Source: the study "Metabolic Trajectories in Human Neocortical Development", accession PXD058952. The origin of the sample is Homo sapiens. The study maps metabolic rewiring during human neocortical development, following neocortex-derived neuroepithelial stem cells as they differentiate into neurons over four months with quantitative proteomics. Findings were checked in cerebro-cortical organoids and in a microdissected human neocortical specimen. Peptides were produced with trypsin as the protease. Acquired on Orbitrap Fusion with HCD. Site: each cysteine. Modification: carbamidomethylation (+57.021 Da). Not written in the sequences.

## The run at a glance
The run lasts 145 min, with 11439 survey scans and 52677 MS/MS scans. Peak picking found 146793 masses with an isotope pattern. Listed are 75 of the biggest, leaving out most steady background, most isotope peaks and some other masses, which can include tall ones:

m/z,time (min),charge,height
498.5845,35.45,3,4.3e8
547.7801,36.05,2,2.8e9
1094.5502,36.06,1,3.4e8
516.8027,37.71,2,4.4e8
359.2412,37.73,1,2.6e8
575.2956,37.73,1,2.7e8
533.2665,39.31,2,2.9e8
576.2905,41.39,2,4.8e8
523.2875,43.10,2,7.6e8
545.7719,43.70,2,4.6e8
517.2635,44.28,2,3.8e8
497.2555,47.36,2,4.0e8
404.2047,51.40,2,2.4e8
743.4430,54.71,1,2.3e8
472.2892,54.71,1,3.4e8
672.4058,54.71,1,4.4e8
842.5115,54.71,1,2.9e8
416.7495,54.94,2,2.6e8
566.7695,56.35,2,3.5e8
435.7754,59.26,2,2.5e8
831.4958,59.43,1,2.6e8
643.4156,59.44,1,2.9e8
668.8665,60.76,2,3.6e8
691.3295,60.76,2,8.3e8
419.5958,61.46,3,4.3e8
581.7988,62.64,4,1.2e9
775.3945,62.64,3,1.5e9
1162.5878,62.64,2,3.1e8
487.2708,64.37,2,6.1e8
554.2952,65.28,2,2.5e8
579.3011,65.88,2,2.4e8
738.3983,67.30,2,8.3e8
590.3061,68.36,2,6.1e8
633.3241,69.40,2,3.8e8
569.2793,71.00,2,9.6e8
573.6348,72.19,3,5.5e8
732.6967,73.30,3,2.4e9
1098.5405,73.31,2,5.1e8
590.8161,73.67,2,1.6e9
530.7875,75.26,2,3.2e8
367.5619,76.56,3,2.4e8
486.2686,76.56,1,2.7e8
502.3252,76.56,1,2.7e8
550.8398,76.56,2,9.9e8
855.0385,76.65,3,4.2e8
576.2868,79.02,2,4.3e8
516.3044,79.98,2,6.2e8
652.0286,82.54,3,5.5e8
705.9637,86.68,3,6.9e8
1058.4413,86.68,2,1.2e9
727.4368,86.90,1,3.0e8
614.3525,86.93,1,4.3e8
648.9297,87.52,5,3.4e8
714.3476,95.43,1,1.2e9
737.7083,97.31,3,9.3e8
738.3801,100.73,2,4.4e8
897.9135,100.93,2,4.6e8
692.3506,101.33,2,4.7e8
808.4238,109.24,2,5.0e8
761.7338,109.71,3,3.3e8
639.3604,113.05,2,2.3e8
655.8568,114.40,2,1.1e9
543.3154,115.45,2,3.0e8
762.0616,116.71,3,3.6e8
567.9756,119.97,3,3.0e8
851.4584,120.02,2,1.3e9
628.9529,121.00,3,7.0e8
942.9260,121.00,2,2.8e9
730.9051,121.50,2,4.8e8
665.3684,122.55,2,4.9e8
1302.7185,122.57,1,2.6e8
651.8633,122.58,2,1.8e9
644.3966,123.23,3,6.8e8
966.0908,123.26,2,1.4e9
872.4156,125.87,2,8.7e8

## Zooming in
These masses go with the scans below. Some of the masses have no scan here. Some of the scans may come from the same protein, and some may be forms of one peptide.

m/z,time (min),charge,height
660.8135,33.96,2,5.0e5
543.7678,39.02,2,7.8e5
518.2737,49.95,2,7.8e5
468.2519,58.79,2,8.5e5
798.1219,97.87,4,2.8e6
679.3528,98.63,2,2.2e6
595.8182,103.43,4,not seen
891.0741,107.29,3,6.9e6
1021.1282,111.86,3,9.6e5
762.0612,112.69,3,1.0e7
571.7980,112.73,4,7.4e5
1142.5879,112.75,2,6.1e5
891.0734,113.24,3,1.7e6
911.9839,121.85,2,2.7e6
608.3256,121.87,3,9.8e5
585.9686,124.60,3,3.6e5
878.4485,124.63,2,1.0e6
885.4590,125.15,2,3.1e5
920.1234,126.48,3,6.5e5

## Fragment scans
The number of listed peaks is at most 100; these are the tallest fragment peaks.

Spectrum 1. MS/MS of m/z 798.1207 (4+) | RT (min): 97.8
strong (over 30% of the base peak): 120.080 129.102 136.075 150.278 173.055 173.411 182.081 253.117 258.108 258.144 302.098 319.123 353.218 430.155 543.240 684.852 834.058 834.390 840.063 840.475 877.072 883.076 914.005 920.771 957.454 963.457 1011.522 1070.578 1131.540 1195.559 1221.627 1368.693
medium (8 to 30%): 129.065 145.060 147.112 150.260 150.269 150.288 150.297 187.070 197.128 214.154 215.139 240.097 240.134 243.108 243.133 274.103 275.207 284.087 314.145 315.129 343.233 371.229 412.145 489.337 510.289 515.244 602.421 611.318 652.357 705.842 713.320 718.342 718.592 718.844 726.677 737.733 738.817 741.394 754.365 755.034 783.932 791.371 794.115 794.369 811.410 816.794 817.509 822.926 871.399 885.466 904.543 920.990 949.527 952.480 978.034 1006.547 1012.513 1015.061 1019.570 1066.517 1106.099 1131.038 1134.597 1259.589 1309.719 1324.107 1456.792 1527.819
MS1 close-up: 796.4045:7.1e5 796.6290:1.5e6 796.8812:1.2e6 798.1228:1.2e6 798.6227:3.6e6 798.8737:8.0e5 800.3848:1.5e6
Possible peptides:
1. DGEQIEQEEDDEKYIFSDDSSQLTIKK (confidence 0.99)
Peak identities: 120.080 [Imm-F], 129.102 [y1-H2O], 136.075 [Imm-Y], 145.060 [a2], 147.112 [y1], 173.055 [b2], 187.070 [GE internal], 197.128 [LT-H2O internal], 215.139 [LT internal], 240.097 [EQ-H2O internal], 240.134 [EK-H2O internal], 243.133 [IE internal], 258.108 [EQ internal], 258.144 [EK internal], 274.103 [a3], 275.207 [y2], 284.087 [b3-H2O], 302.098 [b3], 315.129 [GEQ internal], 343.233 [TIK internal], 412.145 [b4-H2O], 430.155 [b4], 489.337 [y4], 510.289 [y9++], 515.244 [a5], 543.240 [b5], 602.421 [y5], 611.318 [y11++], 684.852 [y12++], 741.394 [y13++], 754.365 [y19+++], 817.509 [y7], 822.926 [y14++], 840.063 [y21+++], 883.076 [y22+++], 904.543 [y8], 920.771 [y23+++], 963.457 [y24+++], 1019.570 [y9], 1066.517 [y18++], 1131.038 [y19++], 1131.540 [y19++ isotope], 1134.597 [y10], 1195.559 [y20++], 1221.627 [y11], 1259.589 [y21++], 1324.107 [y22++], 1368.693 [y12]

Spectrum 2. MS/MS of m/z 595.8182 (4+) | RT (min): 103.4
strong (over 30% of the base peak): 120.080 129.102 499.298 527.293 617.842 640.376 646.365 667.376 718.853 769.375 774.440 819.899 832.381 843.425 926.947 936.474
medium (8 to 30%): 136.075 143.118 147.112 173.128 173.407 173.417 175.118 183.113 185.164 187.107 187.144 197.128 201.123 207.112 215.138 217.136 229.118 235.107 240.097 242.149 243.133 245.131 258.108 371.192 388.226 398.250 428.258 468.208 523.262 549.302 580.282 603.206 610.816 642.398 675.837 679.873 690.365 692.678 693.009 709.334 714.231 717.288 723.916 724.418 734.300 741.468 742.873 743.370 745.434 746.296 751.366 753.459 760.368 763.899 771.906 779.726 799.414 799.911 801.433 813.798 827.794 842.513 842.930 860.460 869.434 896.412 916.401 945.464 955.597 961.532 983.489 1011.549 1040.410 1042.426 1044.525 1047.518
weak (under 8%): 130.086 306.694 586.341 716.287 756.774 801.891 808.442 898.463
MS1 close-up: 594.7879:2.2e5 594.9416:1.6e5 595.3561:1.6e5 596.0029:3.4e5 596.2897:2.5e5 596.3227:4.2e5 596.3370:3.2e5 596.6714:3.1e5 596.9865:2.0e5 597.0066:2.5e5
Possible peptides:
1. EASM[+15.9949]EGIVTIVGLKPETTYAVR (confidence 0.90)
Peak identities: 136.075 [Imm-Y], 175.118 [y1], 603.206 [b6-H2O], 617.842 [y11++], 667.376 [y12++], 716.287 [b7-H2O], 723.916 [y13++], 724.418 [y13++ isotope], 734.300 [b7], 769.375 [b8-CH4SO], 774.440 [y14++], 916.401 [b9-H2O], 936.474 [y8]

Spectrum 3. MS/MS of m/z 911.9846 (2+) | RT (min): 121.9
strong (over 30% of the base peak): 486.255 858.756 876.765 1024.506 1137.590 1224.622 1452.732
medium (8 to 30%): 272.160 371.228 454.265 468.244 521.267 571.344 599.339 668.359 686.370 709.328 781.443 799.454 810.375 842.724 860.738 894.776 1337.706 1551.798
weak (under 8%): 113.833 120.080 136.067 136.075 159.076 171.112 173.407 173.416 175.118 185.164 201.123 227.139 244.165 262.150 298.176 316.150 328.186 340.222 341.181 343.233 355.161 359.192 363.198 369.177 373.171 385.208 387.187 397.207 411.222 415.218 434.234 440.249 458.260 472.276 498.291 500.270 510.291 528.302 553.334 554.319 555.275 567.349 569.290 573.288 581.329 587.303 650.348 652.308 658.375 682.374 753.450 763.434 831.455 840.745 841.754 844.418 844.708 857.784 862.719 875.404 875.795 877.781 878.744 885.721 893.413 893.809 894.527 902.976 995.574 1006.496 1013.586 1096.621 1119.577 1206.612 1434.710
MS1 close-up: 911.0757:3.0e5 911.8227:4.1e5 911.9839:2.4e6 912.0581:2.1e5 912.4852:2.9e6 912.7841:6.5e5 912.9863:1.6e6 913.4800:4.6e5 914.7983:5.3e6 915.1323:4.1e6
Possible peptides:
1. TGIVDISILTTGMSATSR (confidence 0.99)
Peak identities: 159.076 [b2], 171.112 [GI internal], 175.118 [y1], 201.123 [IS internal], 244.165 [a3], 262.150 [y2], 272.160 [b3], 316.150 [DIS internal], 328.186 [IVD internal], 343.233 [a4], 363.198 [y3], 371.228 [b4], 385.208 [GIVD internal], 415.218 [VDIS internal], 434.234 [y4], 458.260 [a5], 468.244 [b5-H2O], 486.255 [b5], 521.267 [y5], 571.344 [a6], 581.329 [b6-H2O], 599.339 [b6], 652.308 [y6], 658.375 [a7], 668.359 [b7-H2O], 686.370 [b7], 709.328 [y7], 781.443 [b8-H2O], 799.454 [b8], 810.375 [y8], 893.413 [y9-H2O], 894.527 [b9-H2O], 902.976 [p-H2O++], 995.574 [b10-H2O], 1006.496 [y10-H2O], 1013.586 [b10], 1024.506 [y10], 1096.621 [b11-H2O], 1119.577 [y11-H2O], 1137.590 [y11], 1206.612 [y12-H2O], 1224.622 [y12], 1337.706 [y13], 1434.710 [y14-H2O], 1452.732 [y14], 1551.798 [y15]

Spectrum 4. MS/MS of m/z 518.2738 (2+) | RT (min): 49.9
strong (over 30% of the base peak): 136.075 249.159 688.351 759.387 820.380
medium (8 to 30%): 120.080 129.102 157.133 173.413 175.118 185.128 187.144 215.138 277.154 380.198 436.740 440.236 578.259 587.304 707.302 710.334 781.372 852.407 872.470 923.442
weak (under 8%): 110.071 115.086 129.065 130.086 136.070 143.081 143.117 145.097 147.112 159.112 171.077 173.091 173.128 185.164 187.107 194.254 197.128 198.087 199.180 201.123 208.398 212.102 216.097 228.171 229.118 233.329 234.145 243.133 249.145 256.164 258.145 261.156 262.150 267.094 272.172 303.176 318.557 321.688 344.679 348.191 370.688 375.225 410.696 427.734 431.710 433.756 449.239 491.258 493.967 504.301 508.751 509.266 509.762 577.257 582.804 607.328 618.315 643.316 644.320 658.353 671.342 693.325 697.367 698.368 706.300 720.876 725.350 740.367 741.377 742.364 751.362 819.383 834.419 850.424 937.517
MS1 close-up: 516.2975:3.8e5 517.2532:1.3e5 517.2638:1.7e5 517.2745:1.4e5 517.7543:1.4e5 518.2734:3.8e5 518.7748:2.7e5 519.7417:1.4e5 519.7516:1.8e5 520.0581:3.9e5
Possible peptides:
1. YLATFHQR (confidence 0.99)
Peak identities: 110.071 [Imm-H], 120.080 [Imm-F], 136.075 [Imm-Y], 145.097 [AT-CO internal], 157.133 [LA-CO internal], 173.091 [AT internal], 175.118 [y1], 185.128 [LA internal], 249.159 [a2], 277.154 [b2], 303.176 [y2], 344.679 [y5++], 348.191 [b3], 380.198 [y6++], 427.734 [y7-H2O++], 436.740 [y7++], 440.236 [y3], 449.239 [b4], 509.266 [p-H2O++], 509.762 [p-NH3++], 587.304 [y4], 688.351 [y5], 741.377 [y6-H2O], 742.364 [y6-NH3], 759.387 [y6], 872.470 [y7]

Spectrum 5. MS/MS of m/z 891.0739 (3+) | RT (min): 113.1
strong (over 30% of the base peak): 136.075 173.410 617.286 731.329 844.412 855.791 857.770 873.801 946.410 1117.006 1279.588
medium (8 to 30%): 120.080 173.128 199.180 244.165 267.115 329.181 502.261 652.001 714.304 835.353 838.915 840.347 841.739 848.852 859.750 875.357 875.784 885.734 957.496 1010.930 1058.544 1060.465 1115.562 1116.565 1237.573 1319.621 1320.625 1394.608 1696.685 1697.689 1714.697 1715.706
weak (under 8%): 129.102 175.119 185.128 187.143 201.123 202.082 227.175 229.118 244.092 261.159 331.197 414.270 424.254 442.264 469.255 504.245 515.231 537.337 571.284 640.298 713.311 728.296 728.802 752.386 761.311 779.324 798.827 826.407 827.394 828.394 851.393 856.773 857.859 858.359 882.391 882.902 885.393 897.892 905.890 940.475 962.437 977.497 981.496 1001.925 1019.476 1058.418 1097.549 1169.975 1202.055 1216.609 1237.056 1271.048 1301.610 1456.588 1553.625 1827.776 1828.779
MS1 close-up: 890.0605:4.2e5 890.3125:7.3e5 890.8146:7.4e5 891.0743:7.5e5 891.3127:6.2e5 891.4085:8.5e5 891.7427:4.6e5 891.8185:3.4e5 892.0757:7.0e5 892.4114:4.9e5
Possible peptides: none found

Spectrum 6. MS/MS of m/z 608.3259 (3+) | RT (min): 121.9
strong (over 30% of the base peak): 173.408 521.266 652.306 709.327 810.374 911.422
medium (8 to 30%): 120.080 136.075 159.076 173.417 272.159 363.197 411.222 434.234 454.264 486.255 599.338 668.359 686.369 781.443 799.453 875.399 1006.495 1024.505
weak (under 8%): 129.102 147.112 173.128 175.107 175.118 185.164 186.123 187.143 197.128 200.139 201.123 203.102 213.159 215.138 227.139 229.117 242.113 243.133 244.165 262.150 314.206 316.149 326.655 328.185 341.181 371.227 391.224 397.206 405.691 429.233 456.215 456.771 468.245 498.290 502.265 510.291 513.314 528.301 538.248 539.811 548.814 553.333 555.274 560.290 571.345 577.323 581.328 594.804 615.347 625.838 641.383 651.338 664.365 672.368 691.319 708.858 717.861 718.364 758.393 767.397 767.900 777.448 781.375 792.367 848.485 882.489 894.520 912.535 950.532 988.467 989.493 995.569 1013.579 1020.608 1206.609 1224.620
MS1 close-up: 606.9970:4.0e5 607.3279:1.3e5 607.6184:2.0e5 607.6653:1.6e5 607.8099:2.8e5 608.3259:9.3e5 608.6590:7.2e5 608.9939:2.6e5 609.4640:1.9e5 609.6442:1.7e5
Same neutral mass as scan 3, at another charge and at about the same time. Recurring here: scan 3's y3, y4, y5, y6, y7, y8, y10 and y12.
Possible peptides:
1. TGIVDISILTTGMSATSR (confidence 0.99)
Peak identities: 159.076 [b2], 173.128 [IS-CO internal], 175.107 [TT-CO internal], 175.118 [y1], 185.164 [IV-CO internal], 187.143 [LT-CO internal], 197.128 [LT-H2O internal], 201.123 [IS internal], 203.102 [TT internal], 213.159 [IV internal], 215.138 [LT internal], 229.117 [DI internal], 244.165 [a3], 262.150 [y2], 272.159 [b3], 314.206 [ISI internal], 316.149 [DIS internal], 326.655 [y6++], 328.185 [IVD internal], 363.197 [y3], 371.227 [b4], 405.691 [y8++], 429.233 [DISI internal], 434.234 [y4], 456.215 [y9++], 468.245 [b5-H2O], 486.255 [b5], 521.266 [y5], 560.290 [y11-H2O++], 571.345 [a6], 581.328 [b6-H2O], 599.338 [b6], 652.306 [y6], 668.359 [b7-H2O], 686.369 [b7], 691.319 [y7-H2O], 709.327 [y7], 717.861 [y14-H2O++], 718.364 [y14-H2O++ isotope], 767.397 [y15-H2O++], 767.900 [y15-H2O++ isotope], 781.443 [b8-H2O], 792.367 [y8-H2O], 799.453 [b8], 810.374 [y8], 894.520 [b9-H2O], 911.422 [y9], 912.535 [b9], 995.569 [b10-H2O], 1006.495 [y10-H2O], 1013.579 [b10], 1024.505 [y10], 1206.609 [y12-H2O], 1224.620 [y12]

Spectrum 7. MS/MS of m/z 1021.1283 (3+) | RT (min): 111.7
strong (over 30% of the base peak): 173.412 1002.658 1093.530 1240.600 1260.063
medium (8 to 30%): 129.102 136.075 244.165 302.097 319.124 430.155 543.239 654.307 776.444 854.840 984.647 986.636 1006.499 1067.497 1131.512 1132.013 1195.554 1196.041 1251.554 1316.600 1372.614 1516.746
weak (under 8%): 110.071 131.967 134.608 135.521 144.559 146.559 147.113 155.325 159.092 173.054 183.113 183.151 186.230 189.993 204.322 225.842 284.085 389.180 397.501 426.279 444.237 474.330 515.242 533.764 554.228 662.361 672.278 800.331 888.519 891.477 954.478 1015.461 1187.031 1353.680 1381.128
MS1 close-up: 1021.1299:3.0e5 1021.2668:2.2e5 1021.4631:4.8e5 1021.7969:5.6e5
Against scan 1, this peptide measures about 128.09 Da lighter. The peaks in common include that scan's b2, b3, b4, b5 and y1. Moved by the same mass: that scan's y5 to 474.330 (y4 here), y8 to 776.444 (y7 here), y9 to 891.477 (y8 here), y10 to 1006.499 (y9 here), y11 to 1093.530 (y10 here).
Possible peptides:
1. DGEQIEQEEDDEKYIFSDDSSQLTIK (confidence 0.99)
Peak identities: 129.102 [y1-H2O], 136.075 [Imm-Y], 147.113 [y1], 173.054 [b2], 284.085 [b3-H2O], 302.097 [b3], 430.155 [b4], 474.330 [y4], 515.242 [a5], 543.239 [b5], 672.278 [b6], 776.444 [y7], 800.331 [b7], 854.840 [b14++], 891.477 [y8], 1006.499 [y9], 1093.530 [y10], 1131.512 [y19++], 1132.013 [y19++ isotope], 1187.031 [y20-NH3++], 1195.554 [y20++], 1240.600 [y11], 1251.554 [y21-NH3++], 1260.063 [y21++], 1316.600 [y22++], 1353.680 [y12], 1516.746 [y13]

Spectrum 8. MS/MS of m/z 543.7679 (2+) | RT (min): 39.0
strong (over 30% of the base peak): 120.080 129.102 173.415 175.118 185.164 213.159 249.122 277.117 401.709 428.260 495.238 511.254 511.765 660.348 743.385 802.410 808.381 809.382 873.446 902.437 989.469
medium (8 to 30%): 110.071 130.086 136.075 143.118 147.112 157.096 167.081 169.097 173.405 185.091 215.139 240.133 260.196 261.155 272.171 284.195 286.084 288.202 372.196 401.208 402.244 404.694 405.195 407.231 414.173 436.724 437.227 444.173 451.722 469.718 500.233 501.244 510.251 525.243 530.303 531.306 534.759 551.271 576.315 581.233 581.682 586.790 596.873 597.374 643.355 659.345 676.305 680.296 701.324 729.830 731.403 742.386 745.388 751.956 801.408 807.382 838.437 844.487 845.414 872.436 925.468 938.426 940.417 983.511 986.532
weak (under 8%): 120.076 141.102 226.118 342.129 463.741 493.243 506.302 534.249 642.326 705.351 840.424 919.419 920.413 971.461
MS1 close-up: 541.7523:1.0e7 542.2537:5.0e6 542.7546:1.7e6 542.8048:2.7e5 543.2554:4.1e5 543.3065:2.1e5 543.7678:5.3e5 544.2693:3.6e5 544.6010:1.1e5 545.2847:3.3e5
Possible peptides:
1. PSGSDHVM[+15.9949]LK (confidence 0.99)
Peak identities: 110.071 [Imm-H], 129.102 [y1-H2O], 130.086 [y1-NH3], 147.112 [y1], 157.096 [a2], 167.081 [b2-H2O], 185.091 [b2], 260.196 [y2], 407.231 [y3], 414.173 [b8++], 444.173 [b5], 451.722 [y8++], 495.238 [y9++], 506.302 [y4], 511.765 [p-CH4SO++], 534.759 [p-H2O++], 581.233 [b6], 643.355 [y5], 680.296 [b7], 838.437 [y8-CH4SO], 845.414 [y7], 902.437 [y8], 925.468 [y9-CH4SO], 940.417 [b9], 971.461 [y9-H2O], 989.469 [y9]

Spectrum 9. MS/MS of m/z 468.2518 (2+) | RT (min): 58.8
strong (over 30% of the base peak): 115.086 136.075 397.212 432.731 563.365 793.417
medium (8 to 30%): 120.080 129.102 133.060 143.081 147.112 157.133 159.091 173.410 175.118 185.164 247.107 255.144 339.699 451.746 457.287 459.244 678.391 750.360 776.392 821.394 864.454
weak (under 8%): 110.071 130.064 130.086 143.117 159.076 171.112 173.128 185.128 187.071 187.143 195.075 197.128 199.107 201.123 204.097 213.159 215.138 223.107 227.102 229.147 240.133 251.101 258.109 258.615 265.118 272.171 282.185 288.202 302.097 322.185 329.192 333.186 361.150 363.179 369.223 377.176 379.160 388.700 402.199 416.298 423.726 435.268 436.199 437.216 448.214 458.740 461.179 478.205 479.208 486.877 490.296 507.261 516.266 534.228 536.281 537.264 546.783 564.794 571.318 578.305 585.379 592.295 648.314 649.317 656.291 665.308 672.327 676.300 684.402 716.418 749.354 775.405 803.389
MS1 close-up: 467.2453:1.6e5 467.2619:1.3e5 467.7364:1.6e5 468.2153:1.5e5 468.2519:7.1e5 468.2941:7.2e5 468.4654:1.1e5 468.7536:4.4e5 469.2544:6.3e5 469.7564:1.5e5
Possible peptides:
1. AADDFRLK (confidence 0.95)
Peak identities: 115.086 [a2], 120.080 [Imm-F], 129.102 [y1-H2O], 130.086 [y1-NH3], 143.081 [b2], 147.112 [y1], 159.076 [AD-CO internal], 187.071 [AD internal], 258.109 [b3], 282.185 [y4++], 302.097 [ADD internal], 339.699 [y5++], 388.700 [y6-NH3++], 397.212 [y6++], 416.298 [y3], 423.726 [y7-H2O++], 432.731 [y7++], 459.244 [p-H2O++], 534.228 [DDFR internal], 563.365 [y4], 676.300 [b6], 678.391 [y5], 775.405 [y6-H2O], 776.392 [y6-NH3], 793.417 [y6], 864.454 [y7]

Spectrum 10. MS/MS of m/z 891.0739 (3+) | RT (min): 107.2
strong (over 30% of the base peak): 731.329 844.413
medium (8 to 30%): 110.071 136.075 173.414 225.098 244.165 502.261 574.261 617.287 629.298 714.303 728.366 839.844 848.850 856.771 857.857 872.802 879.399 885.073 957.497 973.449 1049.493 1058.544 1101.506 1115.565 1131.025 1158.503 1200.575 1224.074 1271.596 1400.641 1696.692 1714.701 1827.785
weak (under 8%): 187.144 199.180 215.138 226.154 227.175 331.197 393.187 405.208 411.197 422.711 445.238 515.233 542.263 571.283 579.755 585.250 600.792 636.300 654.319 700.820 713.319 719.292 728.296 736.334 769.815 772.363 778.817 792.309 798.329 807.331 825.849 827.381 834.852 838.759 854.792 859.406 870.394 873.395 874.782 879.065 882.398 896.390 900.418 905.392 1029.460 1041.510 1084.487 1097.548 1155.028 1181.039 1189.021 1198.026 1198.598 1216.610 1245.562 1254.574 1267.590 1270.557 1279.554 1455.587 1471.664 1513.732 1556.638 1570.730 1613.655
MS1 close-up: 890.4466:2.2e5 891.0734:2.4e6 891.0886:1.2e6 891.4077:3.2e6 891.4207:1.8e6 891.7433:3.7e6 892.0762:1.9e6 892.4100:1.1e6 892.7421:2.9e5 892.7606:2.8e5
Possible peptides: no reliable match

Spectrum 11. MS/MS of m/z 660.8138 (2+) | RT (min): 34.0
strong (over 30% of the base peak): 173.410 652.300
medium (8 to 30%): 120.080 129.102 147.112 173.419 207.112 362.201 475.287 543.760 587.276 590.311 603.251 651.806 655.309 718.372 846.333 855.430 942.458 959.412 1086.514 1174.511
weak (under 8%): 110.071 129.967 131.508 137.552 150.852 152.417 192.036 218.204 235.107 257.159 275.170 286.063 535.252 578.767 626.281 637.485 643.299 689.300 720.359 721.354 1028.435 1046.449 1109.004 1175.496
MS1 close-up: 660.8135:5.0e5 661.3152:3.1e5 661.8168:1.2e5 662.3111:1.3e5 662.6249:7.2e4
Possible peptides:
1. FSGSSHQDLSQK (confidence 0.99)
Peak identities: 110.071 [Imm-H], 120.080 [Imm-F], 129.102 [y1-H2O], 147.112 [y1], 207.112 [a2], 235.107 [b2], 257.159 [y2-H2O], 275.170 [y2], 362.201 [y3], 475.287 [y4], 535.252 [y10-NH3++], 543.760 [y10++], 578.767 [y11-NH3++], 587.276 [y11++], 590.311 [y5], 603.251 [b6], 651.806 [p-H2O++], 652.300 [p-NH3++], 718.372 [y6], 846.333 [b8], 855.430 [y7], 942.458 [y8], 959.412 [b9], 1028.435 [b10-H2O], 1046.449 [b10], 1086.514 [y10], 1174.511 [b11]

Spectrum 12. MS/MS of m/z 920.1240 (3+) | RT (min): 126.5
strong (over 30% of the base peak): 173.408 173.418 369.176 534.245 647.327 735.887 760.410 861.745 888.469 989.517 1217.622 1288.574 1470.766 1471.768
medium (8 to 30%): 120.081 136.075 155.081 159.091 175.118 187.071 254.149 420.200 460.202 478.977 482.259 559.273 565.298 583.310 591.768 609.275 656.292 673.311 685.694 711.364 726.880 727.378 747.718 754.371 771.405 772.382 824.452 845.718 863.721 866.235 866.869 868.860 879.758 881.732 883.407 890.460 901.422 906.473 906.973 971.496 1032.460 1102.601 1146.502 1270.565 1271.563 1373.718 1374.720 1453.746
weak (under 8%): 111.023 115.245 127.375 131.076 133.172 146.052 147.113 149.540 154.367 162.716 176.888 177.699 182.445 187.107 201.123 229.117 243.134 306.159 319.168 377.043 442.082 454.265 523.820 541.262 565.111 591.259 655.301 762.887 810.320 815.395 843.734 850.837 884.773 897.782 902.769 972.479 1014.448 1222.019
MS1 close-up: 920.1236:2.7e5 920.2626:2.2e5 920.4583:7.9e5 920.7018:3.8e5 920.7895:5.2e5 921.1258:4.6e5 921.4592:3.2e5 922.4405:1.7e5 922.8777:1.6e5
Possible peptides:
1. VSTGDVNVEMNAAPGVDLTQLLNNMR (confidence 0.99)
Peak identities: 155.081 [PG internal], 175.118 [y1], 187.107 [b2], 201.123 [VE-CO internal], 229.117 [VE internal], 254.149 [PGV internal], 306.159 [y2], 369.176 [PGVD internal], 420.200 [y3], 460.202 [b5], 482.259 [PGVDL internal], 534.245 [y4], 541.262 [b6-H2O], 559.273 [b6], 583.310 [PGVDLT internal], 647.327 [y5], 655.301 [b7-H2O], 656.292 [b7-NH3], 673.311 [b7], 726.880 [y13-H2O++], 727.378 [y13-NH3++], 735.887 [y13++], 754.371 [b8-H2O], 760.410 [y6], 762.887 [y14-NH3++], 771.405 [y14++], 772.382 [b8], 883.407 [b9-H2O], 888.469 [y7], 901.422 [b9], 971.496 [y8-H2O], 989.517 [y8], 1014.448 [b10-H2O], 1032.460 [b10], 1102.601 [y9], 1146.502 [b11], 1217.622 [y10], 1270.565 [b13-H2O], 1271.563 [b13-NH3], 1288.574 [b13], 1373.718 [y12], 1374.720 [y12 isotope], 1453.746 [y13-NH3], 1470.766 [y13], 1471.768 [y13 isotope]

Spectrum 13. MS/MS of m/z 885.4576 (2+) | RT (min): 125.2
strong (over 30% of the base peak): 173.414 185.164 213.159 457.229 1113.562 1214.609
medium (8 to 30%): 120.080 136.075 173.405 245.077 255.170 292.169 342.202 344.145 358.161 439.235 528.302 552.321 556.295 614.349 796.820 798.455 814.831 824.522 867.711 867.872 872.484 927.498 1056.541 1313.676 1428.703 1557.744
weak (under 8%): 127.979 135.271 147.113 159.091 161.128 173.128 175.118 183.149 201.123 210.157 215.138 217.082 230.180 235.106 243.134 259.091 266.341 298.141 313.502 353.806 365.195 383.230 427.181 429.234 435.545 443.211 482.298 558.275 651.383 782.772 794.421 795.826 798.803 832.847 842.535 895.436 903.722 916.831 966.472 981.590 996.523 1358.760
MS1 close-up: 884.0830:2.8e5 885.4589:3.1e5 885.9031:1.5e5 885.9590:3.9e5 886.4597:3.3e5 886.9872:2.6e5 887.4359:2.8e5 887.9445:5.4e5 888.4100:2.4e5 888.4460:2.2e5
Possible peptides: unassigned

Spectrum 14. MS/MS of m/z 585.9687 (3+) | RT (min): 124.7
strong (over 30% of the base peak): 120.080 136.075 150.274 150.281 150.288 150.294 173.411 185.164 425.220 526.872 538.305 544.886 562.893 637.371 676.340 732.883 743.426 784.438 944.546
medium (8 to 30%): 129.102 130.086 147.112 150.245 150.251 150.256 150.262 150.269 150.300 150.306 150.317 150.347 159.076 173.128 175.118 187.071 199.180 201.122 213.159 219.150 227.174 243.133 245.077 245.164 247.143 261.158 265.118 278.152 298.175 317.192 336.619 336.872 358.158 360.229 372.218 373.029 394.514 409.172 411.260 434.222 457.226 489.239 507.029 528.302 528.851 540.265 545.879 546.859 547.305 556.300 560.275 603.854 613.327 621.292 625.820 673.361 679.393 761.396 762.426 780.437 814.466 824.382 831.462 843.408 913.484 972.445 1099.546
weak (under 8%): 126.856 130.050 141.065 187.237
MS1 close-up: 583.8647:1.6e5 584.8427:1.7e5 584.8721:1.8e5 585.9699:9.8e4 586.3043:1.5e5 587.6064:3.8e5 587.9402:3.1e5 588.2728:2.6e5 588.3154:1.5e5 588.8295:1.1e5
Possible peptides:
1. VLEDVTGEEFVLFMK (confidence 0.99)
Peak identities: 120.080 [Imm-F], 129.102 [y1-H2O], 130.086 [y1-NH3], 147.112 [y1], 185.164 [a2], 213.159 [b2], 278.152 [y2], 358.158 [LED internal], 360.229 [FVL internal], 425.220 [y3], 457.226 [b4], 528.302 [a5], 538.305 [y4], 556.300 [b5], 637.371 [y5], 784.438 [y6], 843.408 [b8], 913.484 [y7], 972.445 [b9], 1099.546 [y9]

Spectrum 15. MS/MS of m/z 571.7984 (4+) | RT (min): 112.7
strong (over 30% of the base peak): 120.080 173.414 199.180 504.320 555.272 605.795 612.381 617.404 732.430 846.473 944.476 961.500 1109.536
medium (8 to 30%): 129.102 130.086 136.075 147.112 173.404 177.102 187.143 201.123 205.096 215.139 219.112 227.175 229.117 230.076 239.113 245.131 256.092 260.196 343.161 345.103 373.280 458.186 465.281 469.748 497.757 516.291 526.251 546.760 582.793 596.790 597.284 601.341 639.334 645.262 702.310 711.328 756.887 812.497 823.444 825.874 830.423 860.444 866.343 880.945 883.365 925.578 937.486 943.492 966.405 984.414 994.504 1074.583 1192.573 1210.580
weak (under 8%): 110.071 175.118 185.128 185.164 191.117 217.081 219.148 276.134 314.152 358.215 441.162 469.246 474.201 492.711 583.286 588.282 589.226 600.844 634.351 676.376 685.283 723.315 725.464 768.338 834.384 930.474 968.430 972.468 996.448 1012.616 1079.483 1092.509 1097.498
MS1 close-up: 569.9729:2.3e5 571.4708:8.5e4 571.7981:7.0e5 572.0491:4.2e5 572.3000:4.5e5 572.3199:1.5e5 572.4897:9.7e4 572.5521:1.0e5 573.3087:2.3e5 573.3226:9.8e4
Possible peptides:
1. IITHPNFNGN[+0.9840]TLDNDIMLIK (confidence 0.95)
Peak identities: 110.071 [Imm-H], 120.080 [Imm-F], 129.102 [y1-H2O], 130.086 [y1-NH3], 147.112 [y1], 187.143 [y3++], 199.180 [a2], 201.123 [LD-CO internal], 215.139 [IT internal], 217.081 [N[+0.9840]T internal], 227.175 [b2], 229.117 [LD internal], 230.076 [DN internal], 239.113 [TH internal], 245.131 [IM internal], 260.196 [y2], 343.161 [LDN internal], 345.103 [DND internal], 358.215 [IML internal], 373.280 [y3], 458.186 [LDND internal], 465.281 [b4], 469.246 [b8++], 474.201 [NDIM internal], 497.757 [b9++], 504.320 [y4], 546.760 [b10-NH3++], 555.272 [b10++], 596.790 [b11-H2O++], 597.284 [b11-NH3++], 605.795 [b11++], 617.404 [y5], 645.262 [PNFNGN[+0.9840] internal], 676.376 [b6], 732.430 [y6], 823.444 [b7], 825.874 [b15-NH3++], 834.384 [b15++], 846.473 [y7], 937.486 [b8], 943.492 [y8-H2O], 944.476 [y8-NH3], 961.500 [y8], 994.504 [b9], 1074.583 [y9], 1092.509 [b10-NH3], 1109.536 [b10], 1192.573 [b11-H2O], 1210.580 [b11]

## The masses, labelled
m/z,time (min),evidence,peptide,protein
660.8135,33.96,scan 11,FSGSSHQDLSQK,PRPS1 (or a close relative)
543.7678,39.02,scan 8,PSGSDHVM[+15.9949]LK,NCAM1
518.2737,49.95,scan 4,YLATFHQR,EIF3B
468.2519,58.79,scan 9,AADDFRLK,"KRT10 (or a close relative), a contaminant"
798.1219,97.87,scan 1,DGEQIEQEEDDEKYIFSDDSSQLTIKK,NCAM1
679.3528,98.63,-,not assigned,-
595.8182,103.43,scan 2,EASM[+15.9949]EGIVTIVGLKPETTYAVR,NCAM1
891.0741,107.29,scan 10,not assigned,-
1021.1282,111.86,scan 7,DGEQIEQEEDDEKYIFSDDSSQLTIK,NCAM1
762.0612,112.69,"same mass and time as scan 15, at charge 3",IITHPNFNGN[+0.9840]TLDNDIMLIK,"Trypsin (P00761) of Sus scrofa, a contaminant"
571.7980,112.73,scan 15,IITHPNFNGN[+0.9840]TLDNDIMLIK,"Trypsin (P00761) of Sus scrofa, a contaminant"
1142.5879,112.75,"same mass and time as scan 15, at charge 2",IITHPNFNGN[+0.9840]TLDNDIMLIK,"Trypsin (P00761) of Sus scrofa, a contaminant"
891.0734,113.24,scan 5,not assigned,-
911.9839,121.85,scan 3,TGIVDISILTTGMSATSR,MCM4
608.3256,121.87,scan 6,TGIVDISILTTGMSATSR,MCM4
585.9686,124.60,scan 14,VLEDVTGEEFVLFMK,API5
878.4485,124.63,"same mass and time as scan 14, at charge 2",VLEDVTGEEFVLFMK,API5
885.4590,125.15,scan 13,not assigned,-
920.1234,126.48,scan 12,VSTGDVNVEMNAAPGVDLTQLLNNMR,"KRT10 (or a close relative), a contaminant"

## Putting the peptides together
- Scans 1, 2, 7 and 8: 4 peptides of Neural cell adhesion molecule 1 (NCAM1, P13591). These scans cover residues 250-276, 564-585 and 663-672 of its 858 residues.
- Scans 9 and 12: 2 peptides of Keratin, type I cytoskeletal 10 (KRT10, P13645), a common contaminant. These scans cover residues 230-237 and 297-322 of its 584 residues. 1 of the peptides could also come from a close relative.